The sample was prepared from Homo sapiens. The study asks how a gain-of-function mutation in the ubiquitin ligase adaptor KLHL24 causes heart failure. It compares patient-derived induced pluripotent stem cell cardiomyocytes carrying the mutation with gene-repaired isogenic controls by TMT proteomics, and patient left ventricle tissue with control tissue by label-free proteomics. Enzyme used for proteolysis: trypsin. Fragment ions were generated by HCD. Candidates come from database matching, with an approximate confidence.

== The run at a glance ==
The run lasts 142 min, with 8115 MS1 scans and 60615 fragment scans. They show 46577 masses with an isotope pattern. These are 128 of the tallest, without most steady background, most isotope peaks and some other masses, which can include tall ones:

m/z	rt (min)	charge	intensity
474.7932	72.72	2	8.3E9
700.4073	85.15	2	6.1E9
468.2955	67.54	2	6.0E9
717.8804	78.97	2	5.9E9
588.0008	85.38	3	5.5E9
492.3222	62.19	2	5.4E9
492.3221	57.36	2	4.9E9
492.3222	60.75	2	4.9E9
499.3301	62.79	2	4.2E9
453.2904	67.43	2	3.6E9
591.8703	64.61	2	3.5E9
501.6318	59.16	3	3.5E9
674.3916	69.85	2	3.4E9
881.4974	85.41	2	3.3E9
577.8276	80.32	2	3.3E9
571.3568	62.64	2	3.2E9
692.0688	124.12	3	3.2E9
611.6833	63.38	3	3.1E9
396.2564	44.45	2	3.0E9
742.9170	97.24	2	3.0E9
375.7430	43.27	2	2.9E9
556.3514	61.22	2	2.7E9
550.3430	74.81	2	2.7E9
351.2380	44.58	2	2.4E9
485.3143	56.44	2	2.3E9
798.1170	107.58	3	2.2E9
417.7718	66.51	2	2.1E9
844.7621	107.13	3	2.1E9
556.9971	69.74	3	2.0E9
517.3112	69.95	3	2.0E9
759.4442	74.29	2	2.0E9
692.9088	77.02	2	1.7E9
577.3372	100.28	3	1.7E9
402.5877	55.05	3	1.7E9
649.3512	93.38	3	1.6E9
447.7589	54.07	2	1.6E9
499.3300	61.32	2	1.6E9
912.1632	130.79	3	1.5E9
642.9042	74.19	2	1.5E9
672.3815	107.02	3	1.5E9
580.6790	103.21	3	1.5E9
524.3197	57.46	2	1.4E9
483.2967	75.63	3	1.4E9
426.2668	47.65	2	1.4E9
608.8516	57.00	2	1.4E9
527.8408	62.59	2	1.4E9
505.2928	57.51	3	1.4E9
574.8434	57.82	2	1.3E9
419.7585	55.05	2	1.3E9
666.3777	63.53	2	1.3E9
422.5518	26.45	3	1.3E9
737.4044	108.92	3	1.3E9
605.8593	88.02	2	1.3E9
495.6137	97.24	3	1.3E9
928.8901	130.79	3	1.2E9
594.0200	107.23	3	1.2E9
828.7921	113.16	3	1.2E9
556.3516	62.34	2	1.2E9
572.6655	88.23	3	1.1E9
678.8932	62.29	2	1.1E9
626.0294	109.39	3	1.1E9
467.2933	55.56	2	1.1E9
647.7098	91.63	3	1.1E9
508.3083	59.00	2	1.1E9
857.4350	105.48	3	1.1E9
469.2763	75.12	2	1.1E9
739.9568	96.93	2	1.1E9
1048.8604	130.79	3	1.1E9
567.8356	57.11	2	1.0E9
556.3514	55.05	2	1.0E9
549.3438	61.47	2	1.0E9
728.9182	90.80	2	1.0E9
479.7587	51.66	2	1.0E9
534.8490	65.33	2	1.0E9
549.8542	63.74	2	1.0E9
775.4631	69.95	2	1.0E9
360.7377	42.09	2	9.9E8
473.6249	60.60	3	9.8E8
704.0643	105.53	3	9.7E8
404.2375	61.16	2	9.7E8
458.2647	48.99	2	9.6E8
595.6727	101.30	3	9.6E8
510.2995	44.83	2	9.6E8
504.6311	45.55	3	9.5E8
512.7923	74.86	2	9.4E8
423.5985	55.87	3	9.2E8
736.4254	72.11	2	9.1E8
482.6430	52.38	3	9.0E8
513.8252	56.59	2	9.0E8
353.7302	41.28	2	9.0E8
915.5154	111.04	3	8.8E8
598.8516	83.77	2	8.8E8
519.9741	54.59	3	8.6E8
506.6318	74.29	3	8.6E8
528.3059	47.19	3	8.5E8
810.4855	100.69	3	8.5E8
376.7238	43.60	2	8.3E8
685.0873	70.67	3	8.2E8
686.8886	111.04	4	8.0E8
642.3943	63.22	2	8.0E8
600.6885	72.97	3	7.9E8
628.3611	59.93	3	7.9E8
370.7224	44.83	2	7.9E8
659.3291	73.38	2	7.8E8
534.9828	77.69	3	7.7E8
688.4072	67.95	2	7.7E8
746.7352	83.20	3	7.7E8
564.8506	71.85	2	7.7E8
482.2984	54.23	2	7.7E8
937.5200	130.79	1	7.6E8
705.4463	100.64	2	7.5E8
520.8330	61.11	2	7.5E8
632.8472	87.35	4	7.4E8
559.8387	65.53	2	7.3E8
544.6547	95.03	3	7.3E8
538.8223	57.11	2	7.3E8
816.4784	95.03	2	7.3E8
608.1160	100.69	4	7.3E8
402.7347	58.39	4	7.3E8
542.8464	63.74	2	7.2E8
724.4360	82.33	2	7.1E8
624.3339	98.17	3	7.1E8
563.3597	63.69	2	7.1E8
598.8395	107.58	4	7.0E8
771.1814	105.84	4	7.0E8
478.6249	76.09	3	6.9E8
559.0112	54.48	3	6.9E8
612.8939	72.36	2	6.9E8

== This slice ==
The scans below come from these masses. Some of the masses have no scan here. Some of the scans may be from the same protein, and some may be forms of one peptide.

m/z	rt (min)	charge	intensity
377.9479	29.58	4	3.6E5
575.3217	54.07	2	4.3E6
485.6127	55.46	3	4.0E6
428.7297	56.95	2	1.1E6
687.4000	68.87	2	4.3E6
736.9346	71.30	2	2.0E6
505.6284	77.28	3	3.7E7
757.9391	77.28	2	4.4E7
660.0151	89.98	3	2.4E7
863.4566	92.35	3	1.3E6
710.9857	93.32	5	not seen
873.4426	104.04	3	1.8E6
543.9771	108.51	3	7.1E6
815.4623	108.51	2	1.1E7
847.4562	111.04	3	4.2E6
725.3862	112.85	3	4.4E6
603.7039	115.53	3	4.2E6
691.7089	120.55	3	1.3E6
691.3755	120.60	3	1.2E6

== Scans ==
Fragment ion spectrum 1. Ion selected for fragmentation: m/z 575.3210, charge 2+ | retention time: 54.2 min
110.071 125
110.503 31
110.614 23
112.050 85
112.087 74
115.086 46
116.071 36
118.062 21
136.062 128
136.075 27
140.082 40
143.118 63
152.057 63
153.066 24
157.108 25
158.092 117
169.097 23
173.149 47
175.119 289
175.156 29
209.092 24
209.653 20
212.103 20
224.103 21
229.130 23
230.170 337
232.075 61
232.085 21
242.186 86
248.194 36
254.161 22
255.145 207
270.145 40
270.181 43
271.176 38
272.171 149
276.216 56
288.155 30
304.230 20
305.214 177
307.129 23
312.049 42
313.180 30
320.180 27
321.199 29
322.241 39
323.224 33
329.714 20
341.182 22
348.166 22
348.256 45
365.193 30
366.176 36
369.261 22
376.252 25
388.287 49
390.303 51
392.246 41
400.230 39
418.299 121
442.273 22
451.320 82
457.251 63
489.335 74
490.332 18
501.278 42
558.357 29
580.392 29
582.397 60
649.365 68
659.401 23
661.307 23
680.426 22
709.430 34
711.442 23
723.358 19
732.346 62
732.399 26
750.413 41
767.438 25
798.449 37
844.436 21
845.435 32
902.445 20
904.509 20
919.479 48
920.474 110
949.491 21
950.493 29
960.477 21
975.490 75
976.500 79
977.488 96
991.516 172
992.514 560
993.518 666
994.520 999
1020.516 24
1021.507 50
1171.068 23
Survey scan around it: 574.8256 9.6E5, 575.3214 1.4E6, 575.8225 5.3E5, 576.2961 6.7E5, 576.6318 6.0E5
ID: (tmtpro)-IAC(cam)TQPR (99%)
Protein: Pre-mRNA-splicing factor ATP-dependent RNA helicase DHX16 (DHX16, O60231)
Marked peaks: Imm-R-17 at 112.087, y1-18 at 157.108, y1-17 at 158.092, y1 at 175.119, y2-18 at 254.161, y2-17 at 255.145, y2 at 272.171, cleaved tag at 305.214, a1 at 390.303, y3 at 400.230, b1 at 418.299, b2 at 489.335, y4 at 501.278, b3 at 649.365, y5 at 661.307, y6 at 732.346, b4-18 at 732.399, b4 at 750.413

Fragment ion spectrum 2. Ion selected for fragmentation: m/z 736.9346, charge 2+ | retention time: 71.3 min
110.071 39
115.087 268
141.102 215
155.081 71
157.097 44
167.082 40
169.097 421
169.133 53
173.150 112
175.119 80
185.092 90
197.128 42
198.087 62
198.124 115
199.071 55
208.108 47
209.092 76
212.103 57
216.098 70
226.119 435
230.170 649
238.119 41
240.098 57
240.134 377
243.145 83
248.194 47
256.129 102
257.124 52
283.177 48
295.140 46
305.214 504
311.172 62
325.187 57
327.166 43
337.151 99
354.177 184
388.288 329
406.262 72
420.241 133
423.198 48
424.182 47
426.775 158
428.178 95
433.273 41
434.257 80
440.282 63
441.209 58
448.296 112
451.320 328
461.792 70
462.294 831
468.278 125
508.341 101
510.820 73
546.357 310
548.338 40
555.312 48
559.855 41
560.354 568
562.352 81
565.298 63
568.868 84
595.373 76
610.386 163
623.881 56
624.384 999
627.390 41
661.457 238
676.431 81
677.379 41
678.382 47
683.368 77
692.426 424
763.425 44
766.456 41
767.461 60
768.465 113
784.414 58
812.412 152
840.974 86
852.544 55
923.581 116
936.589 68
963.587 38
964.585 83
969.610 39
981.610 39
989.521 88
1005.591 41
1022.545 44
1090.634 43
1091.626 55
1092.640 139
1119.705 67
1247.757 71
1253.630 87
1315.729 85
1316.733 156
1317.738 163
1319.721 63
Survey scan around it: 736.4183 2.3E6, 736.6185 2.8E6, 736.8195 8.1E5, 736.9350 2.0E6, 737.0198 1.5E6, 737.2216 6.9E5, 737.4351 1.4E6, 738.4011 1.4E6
ID: (tmtpro)-YSQEPIK(tmtpro) (90%)
Protein: U3 small nucleolar RNA-associated protein 15 homolog (UTP15, Q8TED0)
Marked peaks: cleaved tag at 305.214, a1 at 440.282, y1 at 451.320, b1 at 468.278, b2 at 555.312, y3 at 661.457, b3 at 683.368, a4 at 784.414, b4 at 812.412, y6 at 1005.591, b6 at 1022.545

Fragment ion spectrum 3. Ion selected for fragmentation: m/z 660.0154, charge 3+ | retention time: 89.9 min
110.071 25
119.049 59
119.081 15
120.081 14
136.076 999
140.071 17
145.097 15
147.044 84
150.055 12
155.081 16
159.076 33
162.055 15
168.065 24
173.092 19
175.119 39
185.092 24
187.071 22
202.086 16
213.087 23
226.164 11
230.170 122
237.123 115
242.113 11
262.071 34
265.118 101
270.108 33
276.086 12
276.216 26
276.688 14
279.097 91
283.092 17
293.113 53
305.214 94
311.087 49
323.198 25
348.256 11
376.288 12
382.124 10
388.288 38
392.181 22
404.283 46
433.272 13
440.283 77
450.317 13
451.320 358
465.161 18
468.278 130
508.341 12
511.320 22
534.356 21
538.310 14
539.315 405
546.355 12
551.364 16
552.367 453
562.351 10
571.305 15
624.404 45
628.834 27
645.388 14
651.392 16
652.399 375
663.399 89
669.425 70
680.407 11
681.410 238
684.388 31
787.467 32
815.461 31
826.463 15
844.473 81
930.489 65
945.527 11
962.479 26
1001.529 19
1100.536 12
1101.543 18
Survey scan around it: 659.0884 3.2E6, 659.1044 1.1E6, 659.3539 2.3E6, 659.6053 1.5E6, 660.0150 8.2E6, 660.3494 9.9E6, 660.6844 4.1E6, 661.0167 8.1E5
ID: no reliable match

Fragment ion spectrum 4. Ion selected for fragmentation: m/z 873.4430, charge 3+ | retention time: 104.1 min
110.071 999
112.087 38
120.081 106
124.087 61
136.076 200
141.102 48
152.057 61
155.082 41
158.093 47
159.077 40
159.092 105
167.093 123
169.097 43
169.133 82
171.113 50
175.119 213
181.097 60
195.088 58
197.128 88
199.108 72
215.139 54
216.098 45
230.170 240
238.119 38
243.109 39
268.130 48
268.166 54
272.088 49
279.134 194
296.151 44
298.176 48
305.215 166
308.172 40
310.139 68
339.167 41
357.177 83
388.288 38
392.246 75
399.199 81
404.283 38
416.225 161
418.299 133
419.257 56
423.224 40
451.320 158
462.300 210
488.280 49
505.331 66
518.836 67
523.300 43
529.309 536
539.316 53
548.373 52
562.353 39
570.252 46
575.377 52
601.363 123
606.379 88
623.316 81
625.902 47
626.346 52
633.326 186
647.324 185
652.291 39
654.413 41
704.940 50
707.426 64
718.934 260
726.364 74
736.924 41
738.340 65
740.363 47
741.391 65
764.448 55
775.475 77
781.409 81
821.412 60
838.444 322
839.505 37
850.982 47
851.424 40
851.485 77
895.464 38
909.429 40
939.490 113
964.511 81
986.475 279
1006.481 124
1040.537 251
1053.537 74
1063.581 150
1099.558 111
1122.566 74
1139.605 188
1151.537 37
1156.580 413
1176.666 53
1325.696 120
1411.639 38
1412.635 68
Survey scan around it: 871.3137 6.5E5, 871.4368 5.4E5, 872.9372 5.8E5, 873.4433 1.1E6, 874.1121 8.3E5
ID: (tmtpro)-SFSTGSDLGHWVTTPPDIPGSR (99%)
Protein: Mitochondrial outer membrane protein SLC25A46 (SLC25A46, Q96AG3)
Marked peaks: Imm-H at 110.071, Imm-R-17 at 112.087, Imm-F at 120.081, internal PG at 155.082, y1-17 at 158.093, internal TG at 159.077, Imm-W at 159.092, internal GH-28 at 167.093, internal LG at 171.113, y1 at 175.119, internal TP-18 at 181.097, internal GH at 195.088, internal TP at 199.108, internal IPG at 268.166, cleaved tag at 305.215, internal LGH at 308.172, internal PPD at 310.139, b1 at 392.246, y4-17 at 399.199, y4 at 416.225, internal PPDI at 423.224, y5 at 529.309, b2 at 539.316, b3 at 626.346, b10(2+) at 647.324, b11(2+) at 740.363, y7 at 741.391, y8-17 at 821.412, y8 at 838.444, y9 at 939.490, b7 at 986.475, y10 at 1040.537, b8 at 1099.558, y11 at 1139.605, b9 at 1156.580, y12 at 1325.696

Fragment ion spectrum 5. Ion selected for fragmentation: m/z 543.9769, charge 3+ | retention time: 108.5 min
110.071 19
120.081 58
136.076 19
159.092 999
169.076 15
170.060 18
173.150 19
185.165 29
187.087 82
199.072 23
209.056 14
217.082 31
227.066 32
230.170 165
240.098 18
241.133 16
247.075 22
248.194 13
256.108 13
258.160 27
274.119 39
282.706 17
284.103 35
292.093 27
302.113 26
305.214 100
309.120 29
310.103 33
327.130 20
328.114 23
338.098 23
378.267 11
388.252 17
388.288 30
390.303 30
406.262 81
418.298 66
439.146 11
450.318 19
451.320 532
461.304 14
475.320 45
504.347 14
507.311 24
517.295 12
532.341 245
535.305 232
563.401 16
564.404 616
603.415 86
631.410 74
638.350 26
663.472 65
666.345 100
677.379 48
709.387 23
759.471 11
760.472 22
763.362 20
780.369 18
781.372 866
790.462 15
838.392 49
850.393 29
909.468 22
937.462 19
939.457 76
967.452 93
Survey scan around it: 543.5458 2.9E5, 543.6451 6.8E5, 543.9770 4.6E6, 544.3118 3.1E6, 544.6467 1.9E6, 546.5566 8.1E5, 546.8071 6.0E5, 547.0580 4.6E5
ID: (tmtpro)-TEMDWVLK(tmtpro) (99%)
Protein: Heterogeneous nuclear ribonucleoprotein F (HNRNPF, P52597)
Marked peaks: Imm-W at 159.092, internal MD at 247.075, internal DW-28 at 274.119, y2(2+) at 282.706, internal DW at 302.113, cleaved tag at 305.214, a1 at 378.267, b1 at 406.262, y1 at 451.320, a2 at 507.311, b2-18 at 517.295, b2 at 535.305, y2 at 564.404, a3 at 638.350, y3 at 663.472, b3 at 666.345, b4-18 at 763.362, b4 at 781.372, a5 at 939.457, b5 at 967.452

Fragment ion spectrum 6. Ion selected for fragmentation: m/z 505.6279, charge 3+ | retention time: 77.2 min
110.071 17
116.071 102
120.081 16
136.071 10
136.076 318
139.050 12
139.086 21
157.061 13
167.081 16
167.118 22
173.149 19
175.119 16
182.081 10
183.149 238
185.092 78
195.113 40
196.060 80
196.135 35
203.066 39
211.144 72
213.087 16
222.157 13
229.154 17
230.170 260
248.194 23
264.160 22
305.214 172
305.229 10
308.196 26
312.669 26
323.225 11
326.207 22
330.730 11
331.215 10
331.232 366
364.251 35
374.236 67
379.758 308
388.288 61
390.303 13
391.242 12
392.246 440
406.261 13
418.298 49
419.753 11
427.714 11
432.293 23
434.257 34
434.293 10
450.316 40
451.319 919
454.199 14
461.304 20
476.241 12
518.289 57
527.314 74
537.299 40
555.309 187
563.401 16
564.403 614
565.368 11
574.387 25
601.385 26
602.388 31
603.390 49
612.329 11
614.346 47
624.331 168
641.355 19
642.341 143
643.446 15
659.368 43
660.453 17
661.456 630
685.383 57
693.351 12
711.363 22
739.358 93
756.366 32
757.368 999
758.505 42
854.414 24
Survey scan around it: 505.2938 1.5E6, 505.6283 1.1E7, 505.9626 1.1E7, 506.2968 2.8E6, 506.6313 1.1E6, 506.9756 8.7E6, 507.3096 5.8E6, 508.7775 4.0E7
ID: (tmtpro)-SYSDPPLK(tmtpro) (99%)
Protein: Heterogeneous nuclear ribonucleoprotein F (HNRNPF, P52597)
Marked peaks: Imm-Y at 136.076, internal PP-28 at 167.118, internal PL-28 at 183.149, internal DP-28 at 185.092, internal PP at 195.113, internal SD at 203.066, internal PL at 211.144, internal DP at 213.087, cleaved tag at 305.214, internal PPL at 308.196, y3(2+) at 331.232, a1 at 364.251, y4(2+) at 379.758, b1 at 392.246, y1-17 at 434.293, y1 at 451.319, a2 at 527.314, b2-18 at 537.299, b2 at 555.309, y2 at 564.403, a3 at 614.346, b3-18 at 624.331, b3 at 642.341, y3-18 at 643.446, y3 at 661.456, b4-18 at 739.358, b4 at 757.368, y4 at 758.505, b5 at 854.414

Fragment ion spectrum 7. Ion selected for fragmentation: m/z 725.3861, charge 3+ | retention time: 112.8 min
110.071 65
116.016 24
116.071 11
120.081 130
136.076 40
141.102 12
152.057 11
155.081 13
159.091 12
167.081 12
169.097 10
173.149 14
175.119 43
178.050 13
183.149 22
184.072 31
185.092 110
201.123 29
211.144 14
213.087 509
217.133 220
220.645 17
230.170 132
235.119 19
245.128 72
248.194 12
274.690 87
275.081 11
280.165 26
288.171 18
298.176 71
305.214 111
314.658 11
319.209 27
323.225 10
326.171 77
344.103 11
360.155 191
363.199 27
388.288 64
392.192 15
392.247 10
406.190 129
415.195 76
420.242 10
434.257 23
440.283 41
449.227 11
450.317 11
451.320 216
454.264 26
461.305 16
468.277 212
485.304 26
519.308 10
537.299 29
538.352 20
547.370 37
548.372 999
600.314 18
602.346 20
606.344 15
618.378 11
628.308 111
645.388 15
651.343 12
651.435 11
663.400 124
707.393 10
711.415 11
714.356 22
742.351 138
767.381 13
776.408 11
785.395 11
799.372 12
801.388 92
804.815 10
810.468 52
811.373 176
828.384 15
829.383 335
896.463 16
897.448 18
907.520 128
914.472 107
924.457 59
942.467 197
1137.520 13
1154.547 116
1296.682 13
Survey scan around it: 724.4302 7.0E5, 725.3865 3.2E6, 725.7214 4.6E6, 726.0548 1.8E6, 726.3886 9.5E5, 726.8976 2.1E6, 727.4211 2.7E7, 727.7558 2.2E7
ID: (tmtpro)-YC(cam)NSLPDIPFDPK(tmtpro) (99%)
Protein: RNA polymerase II-associated factor 1 homolog (PAF1, Q8N7H5)
Marked peaks: Imm-F at 120.081, Imm-Y at 136.076, internal LP-28 at 183.149, internal PD-28 at 185.092, internal SL at 201.123, internal LP at 211.144, internal PD at 213.087, internal PF-28 at 217.133, internal PF at 245.128, y2(2+) at 274.690, internal C(cam)N at 275.081, internal SLP-18 at 280.165, internal SLP at 298.176, cleaved tag at 305.214, internal LPD at 326.171, internal PFD at 360.155, a1 at 440.283, y1 at 451.320, y5(2+) at 454.264, b1 at 468.277, y2 at 548.372, a2 at 600.314, b2 at 628.308, y3-18 at 645.388, y3 at 663.400, a3 at 714.356, b3 at 742.351, a4 at 801.388, y4 at 810.468, b4-18 at 811.373, b4 at 829.383, y5 at 907.520, a5 at 914.472, b5-18 at 924.457, b5 at 942.467, b7-17 at 1137.520, b7 at 1154.547

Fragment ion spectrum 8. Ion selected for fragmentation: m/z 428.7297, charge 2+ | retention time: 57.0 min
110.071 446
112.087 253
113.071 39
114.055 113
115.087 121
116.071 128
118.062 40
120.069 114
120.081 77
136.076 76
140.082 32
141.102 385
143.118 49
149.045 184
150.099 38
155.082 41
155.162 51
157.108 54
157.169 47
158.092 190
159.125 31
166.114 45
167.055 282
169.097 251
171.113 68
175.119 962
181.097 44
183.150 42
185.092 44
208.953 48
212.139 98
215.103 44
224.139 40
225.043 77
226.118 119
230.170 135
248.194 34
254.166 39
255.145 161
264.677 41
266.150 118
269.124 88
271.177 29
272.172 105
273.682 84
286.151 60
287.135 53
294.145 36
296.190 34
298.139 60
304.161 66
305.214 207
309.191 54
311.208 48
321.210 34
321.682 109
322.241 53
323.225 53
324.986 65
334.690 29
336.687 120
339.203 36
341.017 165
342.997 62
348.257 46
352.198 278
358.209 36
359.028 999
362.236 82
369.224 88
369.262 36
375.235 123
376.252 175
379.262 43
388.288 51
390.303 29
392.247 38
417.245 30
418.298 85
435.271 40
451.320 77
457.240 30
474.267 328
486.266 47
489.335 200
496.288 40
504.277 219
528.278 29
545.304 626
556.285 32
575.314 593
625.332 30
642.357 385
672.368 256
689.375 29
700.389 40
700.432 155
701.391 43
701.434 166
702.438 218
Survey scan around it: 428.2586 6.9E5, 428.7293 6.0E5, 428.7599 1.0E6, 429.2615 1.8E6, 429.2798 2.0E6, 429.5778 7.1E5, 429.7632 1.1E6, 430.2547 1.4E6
ID: (ac)-ATPAGLER (99%)
Protein: Pre-mRNA-splicing factor ATP-dependent RNA helicase DHX16 (DHX16, O60231)
Marked peaks: Imm-R-17 at 112.087, b1 at 114.055, y1-18 at 157.108, y1-17 at 158.092, y1 at 175.119, b2 at 215.103, internal PAG at 226.118, y2-18 at 286.151, y2-17 at 287.135, b3-18 at 294.145, y2 at 304.161, y6(2+) at 321.682, internal PAGL at 339.203, y3 at 417.245, y4-17 at 457.240, y4 at 474.267, y5-17 at 528.278, y5 at 545.304, y6-17 at 625.332, y6 at 642.357

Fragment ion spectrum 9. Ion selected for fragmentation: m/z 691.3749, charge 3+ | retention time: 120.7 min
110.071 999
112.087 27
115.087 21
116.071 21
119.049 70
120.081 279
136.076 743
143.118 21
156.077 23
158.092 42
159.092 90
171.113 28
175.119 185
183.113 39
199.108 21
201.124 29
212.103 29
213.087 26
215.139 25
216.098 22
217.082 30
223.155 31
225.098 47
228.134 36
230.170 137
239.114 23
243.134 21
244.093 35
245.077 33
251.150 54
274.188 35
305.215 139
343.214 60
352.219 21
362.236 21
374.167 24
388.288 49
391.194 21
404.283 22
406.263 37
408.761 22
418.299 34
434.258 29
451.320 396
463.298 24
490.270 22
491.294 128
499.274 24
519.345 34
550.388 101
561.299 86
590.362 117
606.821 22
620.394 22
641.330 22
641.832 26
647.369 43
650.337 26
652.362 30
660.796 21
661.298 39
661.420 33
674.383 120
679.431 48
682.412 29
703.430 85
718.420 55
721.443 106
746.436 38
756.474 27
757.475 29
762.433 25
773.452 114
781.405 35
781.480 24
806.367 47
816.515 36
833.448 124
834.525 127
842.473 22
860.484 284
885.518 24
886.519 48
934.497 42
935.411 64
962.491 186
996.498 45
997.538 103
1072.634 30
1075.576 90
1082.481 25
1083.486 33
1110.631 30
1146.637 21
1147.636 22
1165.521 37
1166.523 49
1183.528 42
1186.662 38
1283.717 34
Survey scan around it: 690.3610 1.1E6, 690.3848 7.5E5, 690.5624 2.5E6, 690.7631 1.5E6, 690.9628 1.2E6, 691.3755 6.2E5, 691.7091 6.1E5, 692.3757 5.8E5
ID: (tmtpro)-WVQDELHSVLGLSER (99%)
Protein: Pre-mRNA-splicing factor ATP-dependent RNA helicase DHX16 (DHX16, O60231)
Marked peaks: Imm-H at 110.071, Imm-R-17 at 112.087, internal LG-28 at 143.118, y1-17 at 158.092, Imm-W at 159.092, internal LG at 171.113, y1 at 175.119, internal LS-18 at 183.113, internal LS at 201.124, internal EL-28 at 215.139, internal QD-28 at 216.098, internal SE at 217.082, internal LH-28 at 223.155, internal HS at 225.098, internal VQ at 228.134, internal EL at 243.134, internal QD at 244.093, internal DE at 245.077, internal LH at 251.150, cleaved tag at 305.215, y3-17 at 374.167, y3 at 391.194, a1 at 463.298, y9-18(2+) at 490.270, b1 at 491.294, y9(2+) at 499.274, y5 at 561.299, b2 at 590.362, b7(2+) at 606.821, b8-18(2+) at 641.330, b8-18(2+) 13C at 641.832, b8(2+) at 650.337, y6 at 674.383, b3 at 718.420, y7 at 773.452, b4 at 833.448, y8-18 at 842.473, y8 at 860.484, a5 at 934.497, b5 at 962.491, y9 at 997.538, b6 at 1075.576, y10 at 1110.631

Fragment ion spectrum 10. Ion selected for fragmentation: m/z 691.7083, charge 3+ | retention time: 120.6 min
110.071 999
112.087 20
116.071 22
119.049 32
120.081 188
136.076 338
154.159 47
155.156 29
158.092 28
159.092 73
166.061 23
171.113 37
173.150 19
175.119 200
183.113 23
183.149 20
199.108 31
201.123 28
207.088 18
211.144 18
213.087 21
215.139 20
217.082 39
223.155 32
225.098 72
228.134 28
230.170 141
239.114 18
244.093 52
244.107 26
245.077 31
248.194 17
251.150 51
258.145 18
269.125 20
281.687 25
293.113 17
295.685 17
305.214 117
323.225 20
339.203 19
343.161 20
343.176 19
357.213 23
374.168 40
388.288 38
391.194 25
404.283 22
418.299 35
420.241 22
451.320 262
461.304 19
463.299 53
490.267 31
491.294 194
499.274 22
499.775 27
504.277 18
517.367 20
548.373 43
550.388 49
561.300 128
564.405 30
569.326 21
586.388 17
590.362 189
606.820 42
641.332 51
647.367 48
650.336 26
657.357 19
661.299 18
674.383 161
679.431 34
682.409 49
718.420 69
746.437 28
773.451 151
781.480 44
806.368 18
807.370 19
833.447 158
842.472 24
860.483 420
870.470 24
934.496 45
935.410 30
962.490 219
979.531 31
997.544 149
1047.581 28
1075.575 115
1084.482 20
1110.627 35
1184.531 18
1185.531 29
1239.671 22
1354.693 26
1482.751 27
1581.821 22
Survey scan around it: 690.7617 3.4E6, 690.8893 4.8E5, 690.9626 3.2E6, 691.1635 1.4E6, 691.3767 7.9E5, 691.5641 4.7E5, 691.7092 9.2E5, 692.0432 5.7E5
ID: (tmtpro)-WVQDELHSVLGLSER picked at isotope +1 (99%)
Protein: Pre-mRNA-splicing factor ATP-dependent RNA helicase DHX16 (DHX16, O60231)
Marked peaks: Imm-H at 110.071, Imm-R-17 at 112.087, y1-17 at 158.092, Imm-W at 159.092, internal LG at 171.113, y1 at 175.119, internal LS-18 at 183.113, internal LS at 201.123, internal HS-18 at 207.088, internal SE at 217.082, internal LH-28 at 223.155, internal HS at 225.098, internal VQ at 228.134, internal QD at 244.093, internal DE at 245.077, internal LH at 251.150, internal GLS at 258.145, cleaved tag at 305.214, internal VQD at 343.161, internal SVLG at 357.213, y3-17 at 374.168, y3 at 391.194, a1 at 463.299, y9-18(2+) at 490.267, b1 at 491.294, y9(2+) at 499.274, y9(2+) 13C at 499.775, y4 at 504.277, y5 at 561.300, b2 at 590.362, b7(2+) at 606.820, b8-18(2+) at 641.332, b8(2+) at 650.336, y6-17 at 657.357, y6 at 674.383, b3 at 718.420, y7 at 773.451, b4 at 833.447, y8-18 at 842.472, y8 at 860.483, a5 at 934.496, b5 at 962.490, y9-18 at 979.531, y9 at 997.544, a6 at 1047.581, b6 at 1075.575, y10 at 1110.627, y11 at 1239.671, y12 at 1354.693, y13 at 1482.751, y14 at 1581.821

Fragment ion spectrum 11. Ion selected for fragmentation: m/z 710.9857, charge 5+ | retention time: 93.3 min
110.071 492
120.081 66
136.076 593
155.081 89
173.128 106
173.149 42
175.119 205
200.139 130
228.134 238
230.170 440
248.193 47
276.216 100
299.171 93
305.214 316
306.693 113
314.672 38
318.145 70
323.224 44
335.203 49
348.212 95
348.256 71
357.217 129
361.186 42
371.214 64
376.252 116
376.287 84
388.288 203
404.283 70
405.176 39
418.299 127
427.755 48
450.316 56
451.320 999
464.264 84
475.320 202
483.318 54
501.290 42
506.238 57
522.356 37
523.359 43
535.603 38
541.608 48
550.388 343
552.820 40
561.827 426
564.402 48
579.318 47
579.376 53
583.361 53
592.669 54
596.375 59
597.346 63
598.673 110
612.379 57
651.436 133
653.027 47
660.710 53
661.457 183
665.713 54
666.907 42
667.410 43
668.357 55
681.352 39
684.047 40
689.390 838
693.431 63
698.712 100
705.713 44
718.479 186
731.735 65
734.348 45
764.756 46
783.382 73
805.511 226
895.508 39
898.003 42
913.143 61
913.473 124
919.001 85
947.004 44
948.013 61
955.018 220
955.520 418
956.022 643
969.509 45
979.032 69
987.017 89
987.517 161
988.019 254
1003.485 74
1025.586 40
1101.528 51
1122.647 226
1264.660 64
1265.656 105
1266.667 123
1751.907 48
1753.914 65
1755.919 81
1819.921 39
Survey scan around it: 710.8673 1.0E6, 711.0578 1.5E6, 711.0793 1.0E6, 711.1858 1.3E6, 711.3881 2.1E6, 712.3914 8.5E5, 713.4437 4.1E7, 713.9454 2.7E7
ID: (tmtpro)-AVHTVDFTADK(tmtpro)YHVVSGADDYTVK(tmtpro) (99%)
Protein: U3 small nucleolar RNA-associated protein 15 homolog (UTP15, Q8TED0)
Marked peaks: Imm-H at 110.071, Imm-F at 120.081, Imm-Y at 136.076, cleaved tag at 305.214, b3(2+) at 306.693, b4-18(2+) at 348.212, a1 at 348.256, b4(2+) at 357.217, b1 at 376.252, y1 at 451.320, b6(2+) at 464.264, b2 at 475.320, y2 at 550.388, b8-18(2+) at 579.318, b11(3+) at 598.673, b3 at 612.379, y3 at 651.436, b12(3+) at 653.027, b10(2+) at 681.352, b13(3+) at 698.712, b14(3+) at 731.735, b15(3+) at 764.756, b20(3+) at 913.143, b20(3+) 13C at 913.473, b12(2+) at 979.032

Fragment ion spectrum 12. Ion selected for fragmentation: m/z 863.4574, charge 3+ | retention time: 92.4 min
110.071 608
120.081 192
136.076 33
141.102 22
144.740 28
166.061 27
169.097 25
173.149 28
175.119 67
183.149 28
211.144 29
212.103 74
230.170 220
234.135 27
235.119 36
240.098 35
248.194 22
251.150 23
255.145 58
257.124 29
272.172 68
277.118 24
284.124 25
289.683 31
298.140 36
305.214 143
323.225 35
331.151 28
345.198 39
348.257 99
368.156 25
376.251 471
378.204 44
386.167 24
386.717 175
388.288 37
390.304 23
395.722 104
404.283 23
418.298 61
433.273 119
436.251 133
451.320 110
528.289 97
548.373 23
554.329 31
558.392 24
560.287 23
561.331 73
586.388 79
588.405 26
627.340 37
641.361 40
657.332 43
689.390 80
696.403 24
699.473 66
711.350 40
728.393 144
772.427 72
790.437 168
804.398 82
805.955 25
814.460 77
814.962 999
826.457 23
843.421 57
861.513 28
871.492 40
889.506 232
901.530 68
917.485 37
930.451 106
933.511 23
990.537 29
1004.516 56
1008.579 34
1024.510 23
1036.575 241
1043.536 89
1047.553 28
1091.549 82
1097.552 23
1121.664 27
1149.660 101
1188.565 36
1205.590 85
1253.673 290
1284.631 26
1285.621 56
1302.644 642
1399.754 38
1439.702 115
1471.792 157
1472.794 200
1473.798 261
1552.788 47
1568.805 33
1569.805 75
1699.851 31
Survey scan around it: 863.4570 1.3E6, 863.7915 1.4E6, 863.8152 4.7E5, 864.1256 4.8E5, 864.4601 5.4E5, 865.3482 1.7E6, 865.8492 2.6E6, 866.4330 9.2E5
ID: (tmtpro)-QQQTVFIHPNSSLFEQQPR (99%)
Protein: Pre-mRNA-splicing factor ATP-dependent RNA helicase DHX16 (DHX16, O60231)
Marked peaks: Imm-H at 110.071, Imm-F at 120.081, y1 at 175.119, y2-17 at 255.145, y2 at 272.172, cleaved tag at 305.214, internal EQQ-18 at 368.156, internal EQQ at 386.167, b1 at 433.273, y4 at 528.289, b2 at 561.331, y5 at 657.332, b3 at 689.390, y12-18(2+) at 711.350, b4-18 at 772.427, b4 at 790.437, y6 at 804.398, a5 at 861.513, b5-18 at 871.492, b5 at 889.506, y7 at 917.485, y8 at 1004.516, a6 at 1008.579, b6 at 1036.575, y9 at 1091.549, a7 at 1121.664, b7 at 1149.660, y10-17 at 1188.565, y10 at 1205.590, y11-18 at 1284.631, y11-17 at 1285.621, y11 at 1302.644, y12 at 1439.702, y13 at 1552.788, y14 at 1699.851

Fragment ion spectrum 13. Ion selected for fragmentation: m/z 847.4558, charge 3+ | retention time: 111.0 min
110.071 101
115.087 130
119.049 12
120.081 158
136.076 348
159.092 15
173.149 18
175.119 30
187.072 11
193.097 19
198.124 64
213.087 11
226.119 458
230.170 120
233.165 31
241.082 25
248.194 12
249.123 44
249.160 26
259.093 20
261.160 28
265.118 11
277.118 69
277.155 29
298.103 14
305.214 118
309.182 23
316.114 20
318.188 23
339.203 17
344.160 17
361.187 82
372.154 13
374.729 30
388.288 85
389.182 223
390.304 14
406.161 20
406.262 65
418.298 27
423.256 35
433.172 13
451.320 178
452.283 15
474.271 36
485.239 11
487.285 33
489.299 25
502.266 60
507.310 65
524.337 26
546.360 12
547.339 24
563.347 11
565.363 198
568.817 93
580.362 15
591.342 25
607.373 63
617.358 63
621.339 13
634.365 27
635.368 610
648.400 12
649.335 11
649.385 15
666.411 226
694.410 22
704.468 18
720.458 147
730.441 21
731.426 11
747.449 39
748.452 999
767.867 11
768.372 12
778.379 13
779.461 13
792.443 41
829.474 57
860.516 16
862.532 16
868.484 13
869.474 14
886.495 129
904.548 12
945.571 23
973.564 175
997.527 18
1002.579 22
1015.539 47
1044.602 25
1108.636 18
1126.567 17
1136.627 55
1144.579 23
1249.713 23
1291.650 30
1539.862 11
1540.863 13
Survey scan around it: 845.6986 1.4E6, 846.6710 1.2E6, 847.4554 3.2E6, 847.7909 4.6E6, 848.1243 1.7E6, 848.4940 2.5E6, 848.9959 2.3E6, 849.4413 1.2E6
ID: (tmtpro)-TTQIPQYLFEEGYTNK(tmtpro) (99%)
Protein: Pre-mRNA-splicing factor ATP-dependent RNA helicase DHX16 (DHX16, O60231)
Marked peaks: Imm-F at 120.081, Imm-Y at 136.076, internal EG at 187.072, internal PQ-28 at 198.124, internal PQ at 226.119, internal LF-28 at 233.165, internal EE-18 at 241.082, internal FE-28 at 249.123, internal YL-28 at 249.160, internal EE at 259.093, internal LF at 261.160, internal YT at 265.118, internal FE at 277.118, internal YL at 277.155, internal EEG-18 at 298.103, cleaved tag at 305.214, internal EEG at 316.114, internal QIP at 339.203, internal PQY at 389.182, internal FEE at 406.161, b1 at 406.262, y1 at 451.320, b2-18 at 489.299, internal IPQY at 502.266, b2 at 507.310, y2 at 565.363, a3 at 607.373, b3-18 at 617.358, b3 at 635.368, y3-18 at 648.400, internal PQYLF at 649.335, y3-17 at 649.385, y3 at 666.411, a4 at 720.458, b4-18 at 730.441, b4-17 at 731.426, b4 at 748.452, internal PQYLFE at 778.379, y4 at 829.474, y5-18 at 868.484, y5-17 at 869.474, y5 at 886.495, a6 at 945.571, b6 at 973.564, y6-18 at 997.527, y6 at 1015.539, a7 at 1108.636, y7-18 at 1126.567, b7 at 1136.627, y7 at 1144.579, b8 at 1249.713, y8 at 1291.650

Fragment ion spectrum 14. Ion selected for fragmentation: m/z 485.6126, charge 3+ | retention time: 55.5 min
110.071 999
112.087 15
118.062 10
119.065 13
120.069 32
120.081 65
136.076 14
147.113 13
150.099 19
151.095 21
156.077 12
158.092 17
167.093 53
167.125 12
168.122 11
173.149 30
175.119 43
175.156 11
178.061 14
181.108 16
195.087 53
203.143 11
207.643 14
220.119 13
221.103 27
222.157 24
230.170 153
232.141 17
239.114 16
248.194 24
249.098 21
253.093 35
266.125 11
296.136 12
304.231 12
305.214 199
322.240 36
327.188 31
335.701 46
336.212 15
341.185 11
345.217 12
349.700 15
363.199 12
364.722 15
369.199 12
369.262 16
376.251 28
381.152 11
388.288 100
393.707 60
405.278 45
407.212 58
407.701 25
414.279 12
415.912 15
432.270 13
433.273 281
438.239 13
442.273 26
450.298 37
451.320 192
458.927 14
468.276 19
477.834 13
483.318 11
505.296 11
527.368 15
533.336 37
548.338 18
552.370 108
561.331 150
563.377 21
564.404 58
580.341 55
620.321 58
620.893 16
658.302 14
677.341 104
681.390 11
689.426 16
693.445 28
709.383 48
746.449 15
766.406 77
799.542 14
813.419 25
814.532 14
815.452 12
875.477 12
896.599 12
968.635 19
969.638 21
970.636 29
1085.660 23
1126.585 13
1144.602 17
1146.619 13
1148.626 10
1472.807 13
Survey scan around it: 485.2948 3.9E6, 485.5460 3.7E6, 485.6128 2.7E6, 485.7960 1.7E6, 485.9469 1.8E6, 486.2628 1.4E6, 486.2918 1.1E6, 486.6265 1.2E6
ID: (tmtpro)-QFEGHTK(tmtpro) (99%)
Protein: U3 small nucleolar RNA-associated protein 15 homolog (UTP15, Q8TED0)
Marked peaks: Imm-H at 110.071, Imm-F at 120.081, internal GH-28 at 167.093, internal GH at 195.087, internal HT-18 at 221.103, internal HT at 239.114, internal GHT at 296.136, cleaved tag at 305.214, y3-18(2+) at 336.212, y3(2+) at 345.217, y4-18(2+) at 364.722, a1 at 405.278, b1 at 433.273, y1 at 451.320, y2 at 552.370, b2 at 580.341, a3 at 681.390, y3 at 689.426, b3 at 709.383, y4 at 746.449, b4 at 766.406

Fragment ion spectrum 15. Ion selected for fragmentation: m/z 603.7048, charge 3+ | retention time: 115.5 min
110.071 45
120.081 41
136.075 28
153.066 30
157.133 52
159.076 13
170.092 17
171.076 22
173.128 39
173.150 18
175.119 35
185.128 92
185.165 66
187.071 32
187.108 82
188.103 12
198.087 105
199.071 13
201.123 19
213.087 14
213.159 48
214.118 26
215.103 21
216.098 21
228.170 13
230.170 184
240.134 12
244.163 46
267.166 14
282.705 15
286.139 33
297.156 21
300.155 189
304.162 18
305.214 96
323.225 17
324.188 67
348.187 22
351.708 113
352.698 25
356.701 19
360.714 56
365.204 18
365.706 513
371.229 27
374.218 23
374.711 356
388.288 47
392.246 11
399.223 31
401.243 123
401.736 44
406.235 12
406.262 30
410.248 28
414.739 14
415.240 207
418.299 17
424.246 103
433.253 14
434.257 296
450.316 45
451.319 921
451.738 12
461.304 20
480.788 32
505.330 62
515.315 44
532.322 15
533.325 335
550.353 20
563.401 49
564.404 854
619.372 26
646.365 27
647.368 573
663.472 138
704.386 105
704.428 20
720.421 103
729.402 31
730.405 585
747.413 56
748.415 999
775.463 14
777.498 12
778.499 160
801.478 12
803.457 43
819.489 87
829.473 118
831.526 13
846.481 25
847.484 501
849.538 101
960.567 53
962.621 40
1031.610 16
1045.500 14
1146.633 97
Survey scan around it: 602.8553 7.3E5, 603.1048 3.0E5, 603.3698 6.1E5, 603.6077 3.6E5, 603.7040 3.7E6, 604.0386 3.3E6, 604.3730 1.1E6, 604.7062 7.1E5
ID: (tmtpro)-EVNTVLADVIK(tmtpro) (99%)
Protein: VPS35 endosomal protein-sorting factor-like (VPS35L, Q7Z3J2)
Marked peaks: internal LA-28 at 157.133, internal AD-28 at 159.076, internal TV-28 at 173.128, internal LA at 185.128, internal VL-28 at 185.165, internal AD at 187.071, internal DV-28 at 187.108, internal NT-28 at 188.103, internal NT-18 at 198.087, internal TV at 201.123, internal VL at 213.159, internal VN at 214.118, internal DV at 215.103, internal NT at 216.098, y2(2+) at 282.705, internal ADV at 286.139, internal LAD at 300.155, cleaved tag at 305.214, internal VLAD at 399.223, a1 at 406.262, b1 at 434.257, y1 at 451.319, a2 at 505.330, b2-18 at 515.315, b2 at 533.325, y2 at 564.404, a3 at 619.372, b3 at 647.368, y3 at 663.472, a4 at 720.421, b4-18 at 730.405, b4 at 748.415, y4 at 778.499, a5 at 819.489, b5-18 at 829.473, y5-18 at 831.526, b5 at 847.484, y5 at 849.538, b6 at 960.567, y6 at 962.621, b7 at 1031.610, b8 at 1146.633

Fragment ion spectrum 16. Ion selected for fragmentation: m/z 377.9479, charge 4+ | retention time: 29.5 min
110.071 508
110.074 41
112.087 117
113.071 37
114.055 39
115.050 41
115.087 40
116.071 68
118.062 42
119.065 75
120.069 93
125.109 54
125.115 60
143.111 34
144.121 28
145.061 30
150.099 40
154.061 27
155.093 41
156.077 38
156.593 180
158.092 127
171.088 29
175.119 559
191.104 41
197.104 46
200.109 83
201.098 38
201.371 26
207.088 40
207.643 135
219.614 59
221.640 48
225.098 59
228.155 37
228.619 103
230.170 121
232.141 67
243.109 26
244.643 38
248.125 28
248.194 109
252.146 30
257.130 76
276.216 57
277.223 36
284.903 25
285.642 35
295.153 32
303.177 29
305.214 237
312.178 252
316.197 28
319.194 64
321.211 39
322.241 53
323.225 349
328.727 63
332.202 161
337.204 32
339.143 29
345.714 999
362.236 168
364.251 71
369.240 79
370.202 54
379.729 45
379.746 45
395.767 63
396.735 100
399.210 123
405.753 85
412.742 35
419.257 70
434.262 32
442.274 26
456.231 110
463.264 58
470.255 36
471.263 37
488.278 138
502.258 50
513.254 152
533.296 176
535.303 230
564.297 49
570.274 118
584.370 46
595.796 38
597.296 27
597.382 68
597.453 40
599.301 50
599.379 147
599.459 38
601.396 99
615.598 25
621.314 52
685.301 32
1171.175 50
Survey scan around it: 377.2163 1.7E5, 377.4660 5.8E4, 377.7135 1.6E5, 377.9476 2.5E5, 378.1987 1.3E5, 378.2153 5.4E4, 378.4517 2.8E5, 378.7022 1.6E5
ID: (tmtpro)-EDGHRPNSHR (90%)
Protein: RNA polymerase II-associated factor 1 homolog (PAF1, Q8N7H5)
Marked peaks: Imm-H at 110.071, Imm-R-17 at 112.087, y2(2+) at 156.593, y1-17 at 158.092, y1 at 175.119, y3-18(2+) at 191.104, y3(2+) at 200.109, y4-18(2+) at 248.125, y4(2+) at 257.130, y2-17 at 295.153, cleaved tag at 305.214, y2 at 312.178, internal NSH at 339.143, y3 at 399.210, y4 at 513.254, b8(2+) at 599.301

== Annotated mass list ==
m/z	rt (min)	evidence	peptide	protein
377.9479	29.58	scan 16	(tmtpro)-EDGHRPNSHR	PAF1
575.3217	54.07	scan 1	(tmtpro)-IAC(cam)TQPR	DHX16
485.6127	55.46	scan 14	(tmtpro)-QFEGHTK(tmtpro)	UTP15
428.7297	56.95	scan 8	(ac)-ATPAGLER	DHX16
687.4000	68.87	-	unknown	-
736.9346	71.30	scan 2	(tmtpro)-YSQEPIK(tmtpro)	UTP15
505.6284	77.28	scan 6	(tmtpro)-SYSDPPLK(tmtpro)	HNRNPF
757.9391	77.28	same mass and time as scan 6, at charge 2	(tmtpro)-SYSDPPLK(tmtpro)	HNRNPF
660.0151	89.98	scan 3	unknown	-
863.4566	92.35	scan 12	(tmtpro)-QQQTVFIHPNSSLFEQQPR	DHX16
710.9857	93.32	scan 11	(tmtpro)-AVHTVDFTADK(tmtpro)YHVVSGADDYTVK(tmtpro)	UTP15
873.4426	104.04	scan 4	(tmtpro)-SFSTGSDLGHWVTTPPDIPGSR	SLC25A46
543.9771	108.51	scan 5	(tmtpro)-TEMDWVLK(tmtpro)	HNRNPF
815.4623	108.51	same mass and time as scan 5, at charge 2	(tmtpro)-TEMDWVLK(tmtpro)	HNRNPF
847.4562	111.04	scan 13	(tmtpro)-TTQIPQYLFEEGYTNK(tmtpro)	DHX16
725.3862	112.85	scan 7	(tmtpro)-YC(cam)NSLPDIPFDPK(tmtpro)	PAF1
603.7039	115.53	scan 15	(tmtpro)-EVNTVLADVIK(tmtpro)	VPS35L
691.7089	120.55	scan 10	(tmtpro)-WVQDELHSVLGLSER picked at isotope +1	DHX16
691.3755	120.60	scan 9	(tmtpro)-WVQDELHSVLGLSER	DHX16

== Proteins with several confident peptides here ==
- Scans 1, 8, 9, 10, 12 and 13: 5 peptides of Pre-mRNA-splicing factor ATP-dependent RNA helicase DHX16 (DHX16, O60231). These scans cover residues 2-24, 429-444, 448-454 and 964-982 of its 1041 residues.
- Scans 2, 11 and 14: 3 peptides of U3 small nucleolar RNA-associated protein 15 homolog (UTP15, Q8TED0). These scans cover residues 68-74 and 117-147 of its 518 residues.
- Scans 5 and 6: 2 peptides of Heterogeneous nuclear ribonucleoprotein F (HNRNPF, P52597). These scans cover residues 91-98 and 193-200 of its 415 residues.
- Scans 7 and 16: 2 peptides of RNA polymerase II-associated factor 1 homolog (PAF1, Q8N7H5). These scans cover residues 12-21 and 35-47 of its 531 residues.